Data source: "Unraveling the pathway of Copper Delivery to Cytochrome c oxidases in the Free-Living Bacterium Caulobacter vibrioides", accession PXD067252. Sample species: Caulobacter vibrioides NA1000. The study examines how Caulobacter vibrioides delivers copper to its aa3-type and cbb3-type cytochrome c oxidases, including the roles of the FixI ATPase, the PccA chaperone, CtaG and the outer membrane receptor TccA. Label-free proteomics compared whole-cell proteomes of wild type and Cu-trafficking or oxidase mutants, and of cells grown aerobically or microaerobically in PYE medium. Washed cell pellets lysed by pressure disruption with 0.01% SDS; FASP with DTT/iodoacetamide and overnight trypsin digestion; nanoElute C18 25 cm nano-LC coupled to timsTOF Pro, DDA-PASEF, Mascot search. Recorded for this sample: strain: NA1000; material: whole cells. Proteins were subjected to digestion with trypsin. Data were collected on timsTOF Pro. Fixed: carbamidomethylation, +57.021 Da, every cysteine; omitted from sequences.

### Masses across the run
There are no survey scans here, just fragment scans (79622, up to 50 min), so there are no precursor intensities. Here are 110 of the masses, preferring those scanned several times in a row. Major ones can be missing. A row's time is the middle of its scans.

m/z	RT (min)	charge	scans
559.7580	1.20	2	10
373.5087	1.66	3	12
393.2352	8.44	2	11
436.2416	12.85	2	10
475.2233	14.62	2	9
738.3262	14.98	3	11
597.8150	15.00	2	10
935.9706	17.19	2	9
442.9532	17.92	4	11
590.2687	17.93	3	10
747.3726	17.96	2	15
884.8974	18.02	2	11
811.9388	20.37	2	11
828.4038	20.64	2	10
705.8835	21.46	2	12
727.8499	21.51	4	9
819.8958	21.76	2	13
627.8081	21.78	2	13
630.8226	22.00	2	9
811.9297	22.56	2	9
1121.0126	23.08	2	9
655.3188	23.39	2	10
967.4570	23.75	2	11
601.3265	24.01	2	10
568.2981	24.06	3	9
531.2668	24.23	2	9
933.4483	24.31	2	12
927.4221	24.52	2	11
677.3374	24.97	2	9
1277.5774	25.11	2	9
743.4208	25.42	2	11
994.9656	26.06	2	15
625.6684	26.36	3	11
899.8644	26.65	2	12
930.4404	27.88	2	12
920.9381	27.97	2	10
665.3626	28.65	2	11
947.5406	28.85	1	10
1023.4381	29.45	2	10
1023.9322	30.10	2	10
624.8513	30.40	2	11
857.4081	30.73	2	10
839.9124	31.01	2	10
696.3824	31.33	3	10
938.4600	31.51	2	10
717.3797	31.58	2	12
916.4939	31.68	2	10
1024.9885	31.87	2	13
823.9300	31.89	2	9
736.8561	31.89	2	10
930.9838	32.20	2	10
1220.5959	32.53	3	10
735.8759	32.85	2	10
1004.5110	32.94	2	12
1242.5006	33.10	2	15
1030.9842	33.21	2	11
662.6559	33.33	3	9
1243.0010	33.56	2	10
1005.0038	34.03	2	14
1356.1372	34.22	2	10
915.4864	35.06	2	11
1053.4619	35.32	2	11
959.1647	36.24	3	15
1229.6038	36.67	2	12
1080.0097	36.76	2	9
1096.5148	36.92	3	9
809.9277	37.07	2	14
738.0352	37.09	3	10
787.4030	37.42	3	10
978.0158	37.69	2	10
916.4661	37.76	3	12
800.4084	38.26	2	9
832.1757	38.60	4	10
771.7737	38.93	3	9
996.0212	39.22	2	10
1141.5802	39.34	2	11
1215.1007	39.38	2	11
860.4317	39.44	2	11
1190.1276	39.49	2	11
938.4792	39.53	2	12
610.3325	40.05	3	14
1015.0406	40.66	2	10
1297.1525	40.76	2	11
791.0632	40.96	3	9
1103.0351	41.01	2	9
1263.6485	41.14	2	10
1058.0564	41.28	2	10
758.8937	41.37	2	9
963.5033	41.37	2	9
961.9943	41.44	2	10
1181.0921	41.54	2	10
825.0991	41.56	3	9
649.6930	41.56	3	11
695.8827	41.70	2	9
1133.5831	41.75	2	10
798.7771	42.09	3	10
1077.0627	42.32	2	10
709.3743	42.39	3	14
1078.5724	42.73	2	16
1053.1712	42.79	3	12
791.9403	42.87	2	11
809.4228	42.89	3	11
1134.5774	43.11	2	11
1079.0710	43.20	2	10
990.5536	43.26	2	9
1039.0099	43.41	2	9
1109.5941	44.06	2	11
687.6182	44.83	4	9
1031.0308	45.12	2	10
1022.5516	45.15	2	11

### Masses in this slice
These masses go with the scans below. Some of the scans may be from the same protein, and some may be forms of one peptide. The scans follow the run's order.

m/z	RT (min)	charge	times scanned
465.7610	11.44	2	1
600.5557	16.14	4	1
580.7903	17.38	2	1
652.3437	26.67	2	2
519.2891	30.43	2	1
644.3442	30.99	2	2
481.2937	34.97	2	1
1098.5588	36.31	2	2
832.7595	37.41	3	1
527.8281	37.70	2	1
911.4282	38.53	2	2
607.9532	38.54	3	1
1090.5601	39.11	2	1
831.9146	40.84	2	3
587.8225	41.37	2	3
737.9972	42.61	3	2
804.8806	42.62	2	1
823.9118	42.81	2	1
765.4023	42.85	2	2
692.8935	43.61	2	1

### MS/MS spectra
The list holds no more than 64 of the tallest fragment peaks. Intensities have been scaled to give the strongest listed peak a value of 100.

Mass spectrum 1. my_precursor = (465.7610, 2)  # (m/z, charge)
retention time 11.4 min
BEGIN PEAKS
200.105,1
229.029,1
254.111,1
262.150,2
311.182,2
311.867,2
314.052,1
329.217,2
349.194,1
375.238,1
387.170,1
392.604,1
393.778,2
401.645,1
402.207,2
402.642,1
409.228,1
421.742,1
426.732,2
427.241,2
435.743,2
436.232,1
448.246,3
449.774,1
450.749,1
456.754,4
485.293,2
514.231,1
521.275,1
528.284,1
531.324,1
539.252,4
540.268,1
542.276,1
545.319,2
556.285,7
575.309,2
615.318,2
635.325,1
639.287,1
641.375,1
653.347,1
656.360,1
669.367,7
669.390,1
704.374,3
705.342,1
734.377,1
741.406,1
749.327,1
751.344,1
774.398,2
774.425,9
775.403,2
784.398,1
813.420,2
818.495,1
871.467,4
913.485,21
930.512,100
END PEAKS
Top hit: RAQAEISR [0.90]
From: histidine kinase (CCNA_02842, A0A0H3CAU7)
Peak annotations:
mz,ion
930.512,parent
556.285,b5
669.367,b6
539.252,b5-NH3
456.754,parent-H2O++
575.309,y5
427.241,b4
262.150,y2
774.398,y7
375.238,y3
409.228,b4-H2O
641.375,a6

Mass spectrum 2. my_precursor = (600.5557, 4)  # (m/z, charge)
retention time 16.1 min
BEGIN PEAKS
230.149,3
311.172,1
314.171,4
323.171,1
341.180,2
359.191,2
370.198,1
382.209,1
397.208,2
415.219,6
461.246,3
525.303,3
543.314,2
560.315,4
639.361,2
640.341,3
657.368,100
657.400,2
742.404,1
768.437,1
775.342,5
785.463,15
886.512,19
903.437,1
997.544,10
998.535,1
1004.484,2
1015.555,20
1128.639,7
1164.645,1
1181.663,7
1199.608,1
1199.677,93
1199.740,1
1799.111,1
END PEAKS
Top hit: unknown
Part of the spectrum fits: ALETKPVNATR, charge 2, m/z 600.34; its peaks: b3 314.171, b4 415.219, y4 461.246, b5 543.314, y5 560.315, y6 657.368, y7 785.463, y8 886.512, y9 1015.555, y10 1128.639

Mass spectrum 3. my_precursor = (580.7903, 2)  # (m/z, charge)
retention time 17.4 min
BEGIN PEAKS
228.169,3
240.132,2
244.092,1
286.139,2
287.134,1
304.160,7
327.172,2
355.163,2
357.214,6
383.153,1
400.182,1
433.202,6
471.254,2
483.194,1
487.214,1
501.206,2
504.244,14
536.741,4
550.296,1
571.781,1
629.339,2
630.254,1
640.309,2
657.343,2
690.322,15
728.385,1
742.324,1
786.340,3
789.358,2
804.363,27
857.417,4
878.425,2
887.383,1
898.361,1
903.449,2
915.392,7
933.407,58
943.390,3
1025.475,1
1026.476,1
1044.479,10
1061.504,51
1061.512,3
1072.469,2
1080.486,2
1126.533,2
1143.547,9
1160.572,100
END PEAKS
Top hit: VKENWAEER [0.99]
From: GTPase Era (era, B8H630)
Peak annotations:
mz,ion
1160.572,parent
933.407,y7
1061.504,y8
804.363,y6
690.322,y5
504.244,y4
1044.479,y8-NH3
304.160,y2
915.392,y7-H2O
357.214,b3
433.202,y3
857.417,b7
228.169,b2
786.340,y6-H2O
471.254,b4
657.343,b5
640.309,b5-NH3
629.339,a5
487.214,y4-NH3
728.385,b6
244.092,internal EN
571.781,parent-H2O++
287.134,y2-NH3

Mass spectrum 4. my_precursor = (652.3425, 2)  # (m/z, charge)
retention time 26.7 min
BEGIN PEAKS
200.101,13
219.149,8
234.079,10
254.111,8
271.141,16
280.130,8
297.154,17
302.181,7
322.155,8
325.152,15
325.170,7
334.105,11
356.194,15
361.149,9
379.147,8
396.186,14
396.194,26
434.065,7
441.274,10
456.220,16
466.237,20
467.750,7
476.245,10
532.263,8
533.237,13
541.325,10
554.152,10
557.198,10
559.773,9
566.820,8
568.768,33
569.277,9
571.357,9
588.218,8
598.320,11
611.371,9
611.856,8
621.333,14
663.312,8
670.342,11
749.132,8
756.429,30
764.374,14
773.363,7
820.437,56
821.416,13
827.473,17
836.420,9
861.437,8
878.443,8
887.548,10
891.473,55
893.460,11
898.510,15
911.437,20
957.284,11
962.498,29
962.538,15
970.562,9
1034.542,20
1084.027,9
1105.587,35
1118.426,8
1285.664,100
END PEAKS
Top hit: QAAAAAGQSLLM[Oxidation]R [0.99]
From: Glutamate 5-kinase (proB, B8GYI6)
Peak annotations:
mz,ion
820.437,y7
891.473,y8
827.473,y8-CH4SO
271.141,b3
898.510,y9-CH4SO
325.152,b4-NH3
396.186,b5-NH3
200.101,b2
571.357,y5-CH4SO
322.155,y2
254.111,b3-NH3

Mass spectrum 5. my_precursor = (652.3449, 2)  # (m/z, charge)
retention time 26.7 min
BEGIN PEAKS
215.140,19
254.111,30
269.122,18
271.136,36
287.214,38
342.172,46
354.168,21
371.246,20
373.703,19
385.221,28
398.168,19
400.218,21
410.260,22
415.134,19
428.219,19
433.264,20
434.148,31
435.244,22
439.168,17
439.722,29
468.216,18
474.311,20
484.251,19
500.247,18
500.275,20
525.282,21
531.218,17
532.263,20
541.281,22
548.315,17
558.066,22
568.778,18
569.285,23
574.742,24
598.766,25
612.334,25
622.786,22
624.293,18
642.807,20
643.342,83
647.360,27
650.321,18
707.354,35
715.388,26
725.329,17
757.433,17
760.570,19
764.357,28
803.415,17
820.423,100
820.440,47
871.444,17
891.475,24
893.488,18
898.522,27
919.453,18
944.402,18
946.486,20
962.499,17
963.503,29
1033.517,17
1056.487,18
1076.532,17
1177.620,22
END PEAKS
The same precursor as scan 4 and at about the same time. Shared peaks include scan 4's b3, y7 and y8.
Top hit: QAAAAAGQSLLM[Oxidation]R [0.99]
From: Glutamate 5-kinase (proB, B8GYI6)
Peak annotations:
mz,ion
643.342,parent-H2O++
820.440,y7
342.172,b4
271.136,b3
254.111,b3-NH3
891.475,y8
541.281,b7
435.244,y3
373.703,y6-NH3++
484.251,b6
803.415,y7-NH3
962.499,y9
548.315,y4

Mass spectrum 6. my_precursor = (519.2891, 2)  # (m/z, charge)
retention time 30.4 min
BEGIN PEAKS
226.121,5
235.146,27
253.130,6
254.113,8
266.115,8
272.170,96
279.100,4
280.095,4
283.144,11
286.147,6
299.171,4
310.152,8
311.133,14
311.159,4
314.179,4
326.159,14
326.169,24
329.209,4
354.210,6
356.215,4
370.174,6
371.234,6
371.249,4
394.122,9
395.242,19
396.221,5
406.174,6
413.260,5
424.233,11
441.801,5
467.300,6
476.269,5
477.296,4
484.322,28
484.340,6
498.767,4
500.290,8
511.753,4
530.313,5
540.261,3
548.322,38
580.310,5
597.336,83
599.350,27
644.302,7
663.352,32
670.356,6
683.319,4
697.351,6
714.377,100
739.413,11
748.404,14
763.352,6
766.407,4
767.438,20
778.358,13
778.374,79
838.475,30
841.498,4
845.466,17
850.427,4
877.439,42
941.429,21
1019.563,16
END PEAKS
Top hit: QAAGLPLDPR [0.99]
From: Uncharacterized protein (CCNA_00906, A0A0H3C6S5)
Peak annotations:
mz,ion
272.170,y2
597.336,y5
838.475,y8
326.169,internal PLD
767.438,y7
311.133,b4-NH3
748.404,b8-H2O
310.152,b4-H2O
254.113,b3-NH3
370.174,y3-NH3
253.130,b3-H2O
580.310,y5-NH3
299.171,y5++
766.407,b8

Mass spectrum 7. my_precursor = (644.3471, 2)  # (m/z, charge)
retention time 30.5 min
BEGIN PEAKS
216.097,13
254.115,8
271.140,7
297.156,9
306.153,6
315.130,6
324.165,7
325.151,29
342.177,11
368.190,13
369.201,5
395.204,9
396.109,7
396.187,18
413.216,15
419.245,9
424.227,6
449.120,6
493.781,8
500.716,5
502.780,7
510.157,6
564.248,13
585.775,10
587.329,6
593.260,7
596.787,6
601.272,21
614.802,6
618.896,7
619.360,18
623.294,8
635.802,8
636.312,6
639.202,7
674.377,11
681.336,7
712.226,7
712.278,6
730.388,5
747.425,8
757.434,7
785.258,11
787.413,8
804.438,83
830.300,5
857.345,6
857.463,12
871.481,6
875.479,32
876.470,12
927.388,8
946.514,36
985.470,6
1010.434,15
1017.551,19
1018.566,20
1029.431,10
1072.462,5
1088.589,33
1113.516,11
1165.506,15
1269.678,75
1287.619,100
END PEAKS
Against scan 4, the neutral mass is about 15.99 Da lighter. Recurring here: scan 4's b3. Moved by the same mass: scan 4's y7 to 804.438, y8 to 875.479.
Top hit: QAAAAAGQSLLMR [0.99]
From: Glutamate 5-kinase (proB, B8GYI6)
Peak annotations:
mz,ion
804.438,y7
946.514,y9
1088.589,y11
875.479,y8
325.151,b4-NH3
1017.551,y10
396.187,b5-NH3
619.360,y5
413.216,b5
216.097,internal QS
857.463,y8-H2O
342.177,b4
395.204,b5-H2O
419.245,y3
254.115,b3-NH3
787.413,y7-NH3
747.425,y6
271.140,b3
324.165,b4-H2O
730.388,y6-NH3

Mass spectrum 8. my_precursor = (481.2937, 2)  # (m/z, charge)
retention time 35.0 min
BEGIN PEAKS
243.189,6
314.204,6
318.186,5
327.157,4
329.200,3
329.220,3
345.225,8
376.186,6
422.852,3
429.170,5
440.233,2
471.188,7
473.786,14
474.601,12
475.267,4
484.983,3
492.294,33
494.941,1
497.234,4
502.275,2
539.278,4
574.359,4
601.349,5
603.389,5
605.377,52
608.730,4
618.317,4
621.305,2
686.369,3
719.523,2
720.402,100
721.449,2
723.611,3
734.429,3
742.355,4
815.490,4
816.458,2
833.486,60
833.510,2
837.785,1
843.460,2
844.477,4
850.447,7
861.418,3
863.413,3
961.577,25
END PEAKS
Top hit: KIDLFLGR [0.99]
From: Tryptophan halogenase superfamily protein (CCNA_01022, A0A0H3C6Y9)
Peak annotations:
mz,ion
720.402,y6
833.486,y7
605.377,y5
492.294,y4
961.577,parent
345.225,y3
376.186,internal DLF
475.267,y4-NH3
329.220,a3
816.458,y7-NH3

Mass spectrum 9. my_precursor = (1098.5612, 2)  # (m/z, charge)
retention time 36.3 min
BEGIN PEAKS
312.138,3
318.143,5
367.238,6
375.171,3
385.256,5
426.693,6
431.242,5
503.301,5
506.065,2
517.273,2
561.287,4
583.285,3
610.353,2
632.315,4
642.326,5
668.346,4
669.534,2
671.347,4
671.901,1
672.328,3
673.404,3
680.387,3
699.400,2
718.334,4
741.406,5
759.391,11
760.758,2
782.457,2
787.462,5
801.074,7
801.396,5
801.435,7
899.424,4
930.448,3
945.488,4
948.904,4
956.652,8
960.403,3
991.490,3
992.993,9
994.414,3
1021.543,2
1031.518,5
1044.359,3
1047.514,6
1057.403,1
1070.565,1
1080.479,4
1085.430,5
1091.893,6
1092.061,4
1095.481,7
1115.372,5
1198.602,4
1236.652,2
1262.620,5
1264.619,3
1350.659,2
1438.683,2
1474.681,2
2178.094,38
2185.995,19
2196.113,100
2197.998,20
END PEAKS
Top hit: TLAVM[Oxidation]QVSGGSQSFNAVNTLR [0.90]
From: NADPH-dependent FMN reductase ArsH (CCNA_01574, A0A0H3C6Z4)
Peak annotations:
mz,ion
2196.113,parent
367.238,b4-H2O
1047.514,b11
1262.620,b13
642.326,b6-H2O
503.301,y4
741.406,b7-H2O
673.404,y6
991.490,y19++
1350.659,y13
1021.543,y9
1236.652,y11

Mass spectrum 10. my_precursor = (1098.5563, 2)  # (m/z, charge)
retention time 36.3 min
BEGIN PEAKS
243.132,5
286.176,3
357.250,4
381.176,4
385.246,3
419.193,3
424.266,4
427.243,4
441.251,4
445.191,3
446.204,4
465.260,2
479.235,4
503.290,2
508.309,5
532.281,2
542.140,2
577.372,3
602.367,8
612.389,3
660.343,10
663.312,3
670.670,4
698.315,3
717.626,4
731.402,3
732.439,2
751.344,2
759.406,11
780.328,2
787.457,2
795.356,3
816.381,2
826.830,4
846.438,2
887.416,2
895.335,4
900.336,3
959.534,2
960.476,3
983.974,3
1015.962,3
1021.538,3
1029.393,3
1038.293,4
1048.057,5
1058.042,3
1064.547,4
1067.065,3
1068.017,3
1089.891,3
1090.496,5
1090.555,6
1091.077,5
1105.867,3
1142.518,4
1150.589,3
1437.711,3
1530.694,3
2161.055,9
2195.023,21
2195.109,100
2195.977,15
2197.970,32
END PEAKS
Top hit: TLAVM[Oxidation]QVSGGSQSFNAVNTLR [0.90]
From: NADPH-dependent FMN reductase ArsH (CCNA_01574, A0A0H3C6Z4)
Peak annotations:
mz,ion
759.406,b7
660.343,b6
602.367,y5
357.250,a4
286.176,b3
960.476,b10
1021.538,y9
1437.711,y14
385.246,b4
532.281,b5
846.438,b8
787.457,y7
503.290,y4

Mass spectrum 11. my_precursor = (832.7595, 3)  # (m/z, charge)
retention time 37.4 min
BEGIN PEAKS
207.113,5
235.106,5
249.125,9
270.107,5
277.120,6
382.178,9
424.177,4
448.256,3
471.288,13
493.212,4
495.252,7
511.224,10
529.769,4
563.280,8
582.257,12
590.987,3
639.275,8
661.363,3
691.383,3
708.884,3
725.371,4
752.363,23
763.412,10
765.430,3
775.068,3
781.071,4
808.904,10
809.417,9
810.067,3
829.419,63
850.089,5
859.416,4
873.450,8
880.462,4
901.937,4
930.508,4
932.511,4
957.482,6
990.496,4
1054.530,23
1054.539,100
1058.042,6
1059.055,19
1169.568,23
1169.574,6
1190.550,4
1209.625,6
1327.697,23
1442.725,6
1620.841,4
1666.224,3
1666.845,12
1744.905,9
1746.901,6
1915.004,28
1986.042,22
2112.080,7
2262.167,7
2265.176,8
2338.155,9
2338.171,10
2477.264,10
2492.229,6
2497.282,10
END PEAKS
Top hit: SFFEAGIKPPPGVDPGAPM[Oxidation]NPNLK [0.99]
From: DUF1467 domain-containing protein (CCNA_02010, A0A0H3CAW3)
Peak annotations:
mz,ion
1054.539,y10
829.419,y7
1915.004,y19
752.363,b7
1169.568,y11
1327.697,b13
1986.042,y20
471.288,y4
582.257,b5
808.904,y16++
511.224,b4
1744.905,y17
382.178,b3
249.125,internal FE-CO
563.280,internal PPPGVD
639.275,b6
2262.167,y22
1058.042,y21++
1442.725,b14
277.120,internal FE
1746.901,b18-H2O
957.482,y9
235.106,b2
207.113,a2
270.107,internal DPG
880.462,b8
493.212,b4-H2O
448.256,internal PPPGV

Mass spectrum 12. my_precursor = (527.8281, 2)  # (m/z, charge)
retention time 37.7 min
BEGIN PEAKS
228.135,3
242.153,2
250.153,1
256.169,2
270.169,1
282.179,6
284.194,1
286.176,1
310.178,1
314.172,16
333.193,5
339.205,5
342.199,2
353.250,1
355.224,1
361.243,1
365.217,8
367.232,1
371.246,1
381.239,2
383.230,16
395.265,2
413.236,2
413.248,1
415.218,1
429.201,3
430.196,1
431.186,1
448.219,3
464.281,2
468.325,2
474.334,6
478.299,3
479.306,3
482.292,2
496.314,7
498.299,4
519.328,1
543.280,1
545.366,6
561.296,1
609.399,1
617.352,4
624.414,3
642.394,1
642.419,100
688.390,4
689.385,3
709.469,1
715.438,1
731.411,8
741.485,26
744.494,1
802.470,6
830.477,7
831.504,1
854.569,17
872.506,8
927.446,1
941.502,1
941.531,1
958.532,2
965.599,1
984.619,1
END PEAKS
Top hit: AEIVPALTIK [0.99]
From: histidine kinase (CCNA_02842, A0A0H3CAU7)
Peak annotations:
mz,ion
642.419,y6
741.485,y7
854.569,y8
383.230,internal PALT
314.172,b3
496.314,internal PALTI
545.366,y5
282.179,internal PAL
474.334,y4
624.414,y6-H2O
413.236,b4
342.199,internal EIV
371.246,y7++
286.176,a3
361.243,y3
965.599,y9-H2O

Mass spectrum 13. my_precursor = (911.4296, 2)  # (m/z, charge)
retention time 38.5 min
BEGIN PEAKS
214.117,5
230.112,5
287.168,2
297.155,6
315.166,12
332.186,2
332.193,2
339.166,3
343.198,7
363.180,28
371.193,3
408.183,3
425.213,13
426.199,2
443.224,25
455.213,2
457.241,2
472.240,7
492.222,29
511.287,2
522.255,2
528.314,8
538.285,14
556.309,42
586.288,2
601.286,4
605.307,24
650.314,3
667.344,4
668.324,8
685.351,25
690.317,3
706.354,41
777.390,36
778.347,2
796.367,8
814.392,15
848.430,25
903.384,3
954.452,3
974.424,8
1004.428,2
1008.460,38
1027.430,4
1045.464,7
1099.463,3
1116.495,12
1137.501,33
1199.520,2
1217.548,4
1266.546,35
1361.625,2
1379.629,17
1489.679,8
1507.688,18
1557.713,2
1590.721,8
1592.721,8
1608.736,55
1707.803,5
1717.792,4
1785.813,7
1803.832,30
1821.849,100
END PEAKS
Top hit: NVTQLEECAATLEGMR [0.99]
From: Lipoprotein (CCNA_01534, A0A0H3C865)
Peak annotations:
mz,ion
1821.849,parent
1608.736,y14
556.309,b5
706.354,y6
1008.460,y9
777.390,y7
1266.546,y11
1137.501,y10
492.222,y4
363.180,y3
685.351,b6
848.430,y8
443.224,b4
605.307,y5
1507.688,y13
1379.629,y12
814.392,b7
425.213,b4-H2O
1116.495,b10
315.166,b3
1590.721,y14-H2O
668.324,b6-NH3
528.314,a5
974.424,b8
1489.679,y13-H2O
1045.464,b9
472.240,internal TQLE
343.198,internal TQL
297.155,b3-H2O
230.112,internal TQ
214.117,b2
1707.803,y15
1217.548,b11
667.344,b6-H2O
690.317,y12++
371.193,internal QLE
1099.463,b10-NH3
1361.625,y12-H2O
426.199,b4-NH3
287.168,a3

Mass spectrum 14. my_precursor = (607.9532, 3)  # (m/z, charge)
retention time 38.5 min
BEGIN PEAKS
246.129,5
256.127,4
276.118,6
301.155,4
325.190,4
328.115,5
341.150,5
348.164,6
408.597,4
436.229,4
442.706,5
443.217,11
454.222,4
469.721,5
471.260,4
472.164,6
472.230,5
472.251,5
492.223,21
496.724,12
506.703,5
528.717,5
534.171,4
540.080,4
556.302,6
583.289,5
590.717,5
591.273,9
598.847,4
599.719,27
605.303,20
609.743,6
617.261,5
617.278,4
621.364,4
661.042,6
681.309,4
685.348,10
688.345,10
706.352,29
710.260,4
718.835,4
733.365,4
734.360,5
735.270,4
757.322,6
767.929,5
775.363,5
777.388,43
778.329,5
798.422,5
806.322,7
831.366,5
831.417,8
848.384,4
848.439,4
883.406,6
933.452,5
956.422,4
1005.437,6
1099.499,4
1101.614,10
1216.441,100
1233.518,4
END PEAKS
The same neutral mass as scan 13, at another charge and at about the same time. Shared peaks include that scan's b4, b5, b6, y4, y5, y6, y7 and y8.
Top hit: NVTQLEECAATLEGMR [0.99]
From: Lipoprotein (CCNA_01534, A0A0H3C865)
Peak annotations:
mz,ion
777.388,y7
706.352,y6
492.223,y4
605.303,y5
443.217,b4
685.348,b6
688.345,y6-H2O
556.302,b5
848.439,y8
681.309,y12-H2O++
956.422,b8-H2O

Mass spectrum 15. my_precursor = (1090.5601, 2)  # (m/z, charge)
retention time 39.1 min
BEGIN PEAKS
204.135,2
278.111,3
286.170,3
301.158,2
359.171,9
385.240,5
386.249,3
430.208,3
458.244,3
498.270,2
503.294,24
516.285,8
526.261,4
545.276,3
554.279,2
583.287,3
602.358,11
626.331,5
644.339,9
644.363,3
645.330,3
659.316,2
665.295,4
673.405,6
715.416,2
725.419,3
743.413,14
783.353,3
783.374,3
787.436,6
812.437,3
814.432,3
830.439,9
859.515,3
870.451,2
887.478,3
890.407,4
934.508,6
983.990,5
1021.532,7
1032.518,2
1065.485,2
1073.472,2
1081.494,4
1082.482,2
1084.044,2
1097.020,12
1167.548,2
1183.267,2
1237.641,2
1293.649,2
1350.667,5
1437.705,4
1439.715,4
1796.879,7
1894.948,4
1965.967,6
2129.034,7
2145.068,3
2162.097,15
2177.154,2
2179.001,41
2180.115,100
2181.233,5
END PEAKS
Relative to scan 10, this peptide measures about 15.99 Da lighter. The peaks in common include scan 10's b4, y4, y5, y9 and y14. Shifted by that mass: that scan's b5 to 516.285, b6 to 644.339, b7 to 743.413, b8 to 830.439.
Top hit: TLAVMQVSGGSQSFNAVNTLR [0.99]
From: NADPH-dependent FMN reductase ArsH (CCNA_01574, A0A0H3C6Z4)
Peak annotations:
mz,ion
2180.115,parent
503.294,y4
743.413,b7
602.358,y5
830.439,b8
644.339,b6
359.171,internal VMQ
516.285,b5
1021.532,y9
673.405,y6
787.436,y7
934.508,y8
1965.967,y19
626.331,b6-H2O
385.240,b4
1350.667,y13
1894.948,y18
1437.705,y14
812.437,b8-H2O
458.244,internal VMQV
430.208,internal AVMQ
887.478,b9
1293.649,y12
715.416,a7
870.451,b9-NH3
498.270,b5-H2O

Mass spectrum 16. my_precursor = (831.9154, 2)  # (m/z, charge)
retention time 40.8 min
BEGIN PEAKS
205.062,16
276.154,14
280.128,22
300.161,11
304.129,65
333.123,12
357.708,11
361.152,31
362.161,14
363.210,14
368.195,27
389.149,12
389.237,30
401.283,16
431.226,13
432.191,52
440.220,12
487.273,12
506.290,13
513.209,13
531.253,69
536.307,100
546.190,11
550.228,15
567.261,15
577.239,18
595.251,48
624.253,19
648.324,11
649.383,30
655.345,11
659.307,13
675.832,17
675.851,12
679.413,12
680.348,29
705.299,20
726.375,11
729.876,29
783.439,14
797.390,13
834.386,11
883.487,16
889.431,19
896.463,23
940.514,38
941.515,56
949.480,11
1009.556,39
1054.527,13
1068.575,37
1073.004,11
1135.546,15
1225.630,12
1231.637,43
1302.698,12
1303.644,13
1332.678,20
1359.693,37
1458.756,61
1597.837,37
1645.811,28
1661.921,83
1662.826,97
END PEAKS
Top hit: GM[Oxidation]VGAYQGSFIFLEK [0.99]
From: Lipoprotein (CCNA_01534, A0A0H3C865)
Peak annotations:
mz,ion
536.307,y4
531.253,b6-CH4SO
304.129,b3
1458.756,y13
432.191,b5
595.251,b6
1231.637,y10
940.514,y8
1359.693,y12
1068.575,y9
361.152,b4
649.383,y5
389.237,y3
729.876,y13++
680.348,y12++
705.299,b7-H2O
577.239,b6-H2O
205.062,b2
883.487,y7
567.261,a6
276.154,y2
659.307,b7-CH4SO
1302.698,y11

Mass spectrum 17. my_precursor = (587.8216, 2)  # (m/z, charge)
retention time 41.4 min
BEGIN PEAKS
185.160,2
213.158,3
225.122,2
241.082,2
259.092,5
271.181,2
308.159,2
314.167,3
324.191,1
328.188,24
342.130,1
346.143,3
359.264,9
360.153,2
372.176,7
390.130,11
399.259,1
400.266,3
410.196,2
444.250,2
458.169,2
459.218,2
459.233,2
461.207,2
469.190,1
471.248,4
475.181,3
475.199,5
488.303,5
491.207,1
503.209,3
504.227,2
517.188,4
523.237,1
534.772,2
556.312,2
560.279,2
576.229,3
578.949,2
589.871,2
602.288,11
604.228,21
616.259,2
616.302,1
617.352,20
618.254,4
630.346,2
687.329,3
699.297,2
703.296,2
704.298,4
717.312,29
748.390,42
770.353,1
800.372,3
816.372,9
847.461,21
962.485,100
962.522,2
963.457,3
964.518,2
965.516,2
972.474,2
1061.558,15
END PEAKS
Top hit: LVDVMEELVK [0.99]
From: NADPH-dependent FMN reductase ArsH (CCNA_01574, A0A0H3C6Z4)
Peak annotations:
mz,ion
962.485,y8
748.390,y6
328.188,b3
847.461,y7
617.352,y5
1061.558,y9
390.130,internal MEE
816.372,b7
359.264,y3
372.176,internal EEL
488.303,y4
259.092,internal EE
213.158,b2
346.143,internal DVM
475.181,internal DVME
687.329,b6
241.082,internal EE-H2O

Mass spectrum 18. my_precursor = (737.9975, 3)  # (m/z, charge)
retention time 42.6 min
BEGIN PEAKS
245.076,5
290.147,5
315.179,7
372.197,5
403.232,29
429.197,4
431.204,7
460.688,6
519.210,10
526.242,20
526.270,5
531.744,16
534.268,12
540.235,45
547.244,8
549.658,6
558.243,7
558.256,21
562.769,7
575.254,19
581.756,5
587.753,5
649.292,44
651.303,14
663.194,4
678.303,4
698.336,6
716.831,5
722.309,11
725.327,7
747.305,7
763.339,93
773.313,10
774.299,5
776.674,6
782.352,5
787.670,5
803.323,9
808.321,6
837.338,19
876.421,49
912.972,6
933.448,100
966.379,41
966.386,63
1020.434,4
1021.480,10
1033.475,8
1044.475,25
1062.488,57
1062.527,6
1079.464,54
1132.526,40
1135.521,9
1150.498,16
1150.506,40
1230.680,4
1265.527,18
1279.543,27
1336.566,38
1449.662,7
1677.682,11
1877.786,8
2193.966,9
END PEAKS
Top hit: GTRDEYDELAEGLNDMLDR [0.99]
From: histidine kinase (CCNA_02842, A0A0H3CAU7)
Peak annotations:
mz,ion
933.448,y8
763.339,y6
1062.488,y9
1079.464,b9
876.421,y7
540.235,b9++
649.292,y5
966.379,b8
1336.566,b12
403.232,y3
1279.543,b11
1044.475,y9-H2O
558.256,y10-H2O++
837.338,b7
531.744,y9++
1150.498,b10
534.268,y4
722.309,b6
315.179,b3
725.327,b13++
1449.662,b13
782.352,b14++
290.147,y2
245.076,internal DE
429.197,internal DELA

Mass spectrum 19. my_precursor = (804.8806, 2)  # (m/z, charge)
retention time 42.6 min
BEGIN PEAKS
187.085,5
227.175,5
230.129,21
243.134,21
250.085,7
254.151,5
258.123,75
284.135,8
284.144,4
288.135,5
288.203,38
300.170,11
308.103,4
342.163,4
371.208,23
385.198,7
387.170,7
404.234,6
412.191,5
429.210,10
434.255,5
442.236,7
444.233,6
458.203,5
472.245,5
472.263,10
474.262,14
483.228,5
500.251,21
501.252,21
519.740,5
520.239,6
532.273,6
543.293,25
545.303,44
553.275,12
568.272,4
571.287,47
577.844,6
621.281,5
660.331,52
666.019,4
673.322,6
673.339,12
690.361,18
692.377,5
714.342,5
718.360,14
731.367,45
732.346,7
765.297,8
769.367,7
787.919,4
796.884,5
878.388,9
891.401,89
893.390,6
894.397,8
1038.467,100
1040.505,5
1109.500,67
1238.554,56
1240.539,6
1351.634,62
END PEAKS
Top hit: AWLEAFCADAADLR [0.99]
From: Glutamate 5-kinase (proB, B8GYI6)
Peak annotations:
mz,ion
1038.467,y9
891.401,y8
258.123,b2
1109.500,y10
1351.634,y12
1238.554,y11
660.331,y6
571.287,b5
731.367,y7
545.303,y5
288.203,y2
543.293,a5
371.208,b3
230.129,a2
500.251,b4
243.134,internal LE
690.361,a6
474.262,y4
718.360,b6
553.275,b5-H2O
300.170,internal WL
878.388,b7
769.367,y13++
520.239,y9++ iso1
519.740,y9++
714.342,y7-NH3

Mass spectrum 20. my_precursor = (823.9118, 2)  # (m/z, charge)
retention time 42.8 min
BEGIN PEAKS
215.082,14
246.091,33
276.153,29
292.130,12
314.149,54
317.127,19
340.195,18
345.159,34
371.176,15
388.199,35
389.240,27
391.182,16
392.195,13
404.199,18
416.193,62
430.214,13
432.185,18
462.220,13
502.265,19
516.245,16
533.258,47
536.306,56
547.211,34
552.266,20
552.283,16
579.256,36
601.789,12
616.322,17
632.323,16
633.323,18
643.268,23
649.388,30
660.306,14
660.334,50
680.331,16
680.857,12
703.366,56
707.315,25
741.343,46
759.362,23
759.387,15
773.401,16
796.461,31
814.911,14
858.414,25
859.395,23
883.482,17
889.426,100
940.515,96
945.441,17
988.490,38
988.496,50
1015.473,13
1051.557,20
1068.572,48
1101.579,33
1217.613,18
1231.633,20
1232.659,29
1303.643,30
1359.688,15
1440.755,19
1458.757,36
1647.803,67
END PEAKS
Relative to scan 16, this peptide measures about 16.01 Da lighter. Recurring here: scan 16's y4, y5, y7, y8, y9, y10, y12 and y13. Shifted by that mass: that scan's b5 to 416.193, b6 to 579.256.
Top hit: GMVGAYQGSFIFLEK [0.99]
From: Lipoprotein (CCNA_01534, A0A0H3C865)
Peak annotations:
mz,ion
940.515,y8
416.193,b5
536.306,y4
1068.572,y9
579.256,b6
1458.757,y13
388.199,a5
345.159,b4
796.461,y6
649.388,y5
276.153,y2
389.240,y3
707.315,b7
1051.557,y9-NH3
1231.633,y10
1440.755,y13-H2O
883.482,y7
616.322,y10++
1359.688,y12
814.911,parent-H2O++
292.130,internal GAY

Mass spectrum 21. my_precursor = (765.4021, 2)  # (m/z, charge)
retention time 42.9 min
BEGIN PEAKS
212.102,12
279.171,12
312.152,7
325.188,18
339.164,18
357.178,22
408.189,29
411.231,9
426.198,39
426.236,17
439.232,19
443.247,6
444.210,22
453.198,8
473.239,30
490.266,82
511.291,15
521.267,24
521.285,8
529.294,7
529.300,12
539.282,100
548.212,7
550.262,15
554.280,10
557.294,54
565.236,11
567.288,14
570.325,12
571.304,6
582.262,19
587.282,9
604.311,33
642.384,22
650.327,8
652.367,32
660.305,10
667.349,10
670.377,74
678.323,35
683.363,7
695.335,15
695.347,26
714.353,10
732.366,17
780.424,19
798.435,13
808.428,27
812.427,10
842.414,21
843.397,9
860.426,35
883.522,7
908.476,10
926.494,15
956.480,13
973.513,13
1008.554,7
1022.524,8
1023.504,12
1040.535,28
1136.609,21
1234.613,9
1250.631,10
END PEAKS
Top hit: EVQSLIQQNPNLF [0.99]
From: YnbE-like lipoprotein (CCNA_03666, A0A0H3CDP7)
Peak annotations:
mz,ion
539.282,b5-H2O
490.266,y4
670.377,b6
557.294,b5
426.198,b4-H2O
860.426,y7
604.311,y5
652.367,b6-H2O
473.239,y4-NH3
1040.535,b9
642.384,a6
357.178,b3
444.210,b4
439.232,internal NPNL
780.424,b7-H2O
325.188,internal PNL
339.164,b3-H2O
732.366,y6
926.494,b8
798.435,b7
973.513,y8
956.480,y8-NH3
529.300,a5
212.102,internal NP
279.171,y2
1023.504,b9-NH3
908.476,b8-H2O
843.397,y7-NH3
1234.613,b11-NH3
587.282,y5-NH3
1022.524,b9-H2O

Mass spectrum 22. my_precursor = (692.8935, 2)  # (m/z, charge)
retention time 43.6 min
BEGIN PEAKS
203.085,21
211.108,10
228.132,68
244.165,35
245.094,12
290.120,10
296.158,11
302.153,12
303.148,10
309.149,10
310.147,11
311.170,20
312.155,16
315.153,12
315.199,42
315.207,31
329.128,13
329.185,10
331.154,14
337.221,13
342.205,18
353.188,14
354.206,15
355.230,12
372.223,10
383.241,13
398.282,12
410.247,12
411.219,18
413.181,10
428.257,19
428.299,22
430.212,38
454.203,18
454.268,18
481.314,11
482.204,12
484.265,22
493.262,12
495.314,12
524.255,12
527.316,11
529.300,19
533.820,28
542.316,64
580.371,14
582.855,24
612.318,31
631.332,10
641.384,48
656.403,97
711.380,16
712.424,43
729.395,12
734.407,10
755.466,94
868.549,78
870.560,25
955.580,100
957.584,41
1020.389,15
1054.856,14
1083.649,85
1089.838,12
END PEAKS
Top hit: MAVQSLVIDLAPK [0.99]
From: CAAX amino terminal protease family (CCNA_02621, A0A0H3CB38)
Peak annotations:
mz,ion
955.580,y9
656.403,y6
755.466,y7
1083.649,y10
868.549,y8
228.132,internal VQ
315.199,y3
430.212,b4
244.165,y2
612.318,b6-H2O
582.855,y11-H2O++
203.085,b2
342.205,internal IDL
711.380,b7-H2O
729.395,b7
302.153,b3
413.181,b4-NH3

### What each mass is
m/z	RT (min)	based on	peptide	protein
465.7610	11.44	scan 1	RAQAEISR	histidine kinase (A0A0H3CAU7)
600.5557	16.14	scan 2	no label	-
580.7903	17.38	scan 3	VKENWAEER	era
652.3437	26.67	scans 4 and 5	QAAAAAGQSLLM[Oxidation]R	proB
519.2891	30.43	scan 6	QAAGLPLDPR	Uncharacterized protein (A0A0H3C6S5)
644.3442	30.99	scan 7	QAAAAAGQSLLMR	proB
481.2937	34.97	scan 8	KIDLFLGR	Tryptophan halogenase superfamily protein (A0A0H3C6Y9)
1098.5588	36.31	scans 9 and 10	TLAVM[Oxidation]QVSGGSQSFNAVNTLR	NADPH-dependent FMN reductase ArsH (A0A0H3C6Z4)
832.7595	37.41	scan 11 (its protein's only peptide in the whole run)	SFFEAGIKPPPGVDPGAPM[Oxidation]NPNLK	DUF1467 domain-containing protein (A0A0H3CAW3) (rests on one peptide)
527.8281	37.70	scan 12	AEIVPALTIK	histidine kinase (A0A0H3CAU7)
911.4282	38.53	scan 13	NVTQLEECAATLEGMR	Lipoprotein (A0A0H3C865)
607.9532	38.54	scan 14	NVTQLEECAATLEGMR	Lipoprotein (A0A0H3C865)
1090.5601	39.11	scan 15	TLAVMQVSGGSQSFNAVNTLR	NADPH-dependent FMN reductase ArsH (A0A0H3C6Z4)
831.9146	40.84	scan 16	GM[Oxidation]VGAYQGSFIFLEK	Lipoprotein (A0A0H3C865)
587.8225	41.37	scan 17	LVDVMEELVK	NADPH-dependent FMN reductase ArsH (A0A0H3C6Z4)
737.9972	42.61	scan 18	GTRDEYDELAEGLNDMLDR	histidine kinase (A0A0H3CAU7)
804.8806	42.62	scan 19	AWLEAFCADAADLR	proB
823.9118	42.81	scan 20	GMVGAYQGSFIFLEK	Lipoprotein (A0A0H3C865)
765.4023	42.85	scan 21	EVQSLIQQNPNLF	YnbE-like lipoprotein (A0A0H3CDP7)
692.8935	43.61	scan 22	MAVQSLVIDLAPK	CAAX amino terminal protease family (A0A0H3CB38)

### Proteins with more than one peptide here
- Scans 1, 12 and 18: 3 peptides of histidine kinase (CCNA_02842, A0A0H3CAU7). These scans cover residues 44-51, 214-232 and 341-350 of its 468 residues.
- Scans 4, 5, 7 and 19: 2 peptides of Glutamate 5-kinase (proB, B8GYI6). These scans cover residues 35-48 and 82-94 of its 377 residues.
- Scans 9, 10, 15 and 17: 2 peptides of NADPH-dependent FMN reductase ArsH (CCNA_01574, A0A0H3C6Z4). These scans cover residues 133-153 and 192-201 of its 244 residues.
- Scans 13, 14, 16 and 20: 2 peptides of Lipoprotein (CCNA_01534, A0A0H3C865). These scans cover residues 53-68 and 81-95 of its 132 residues.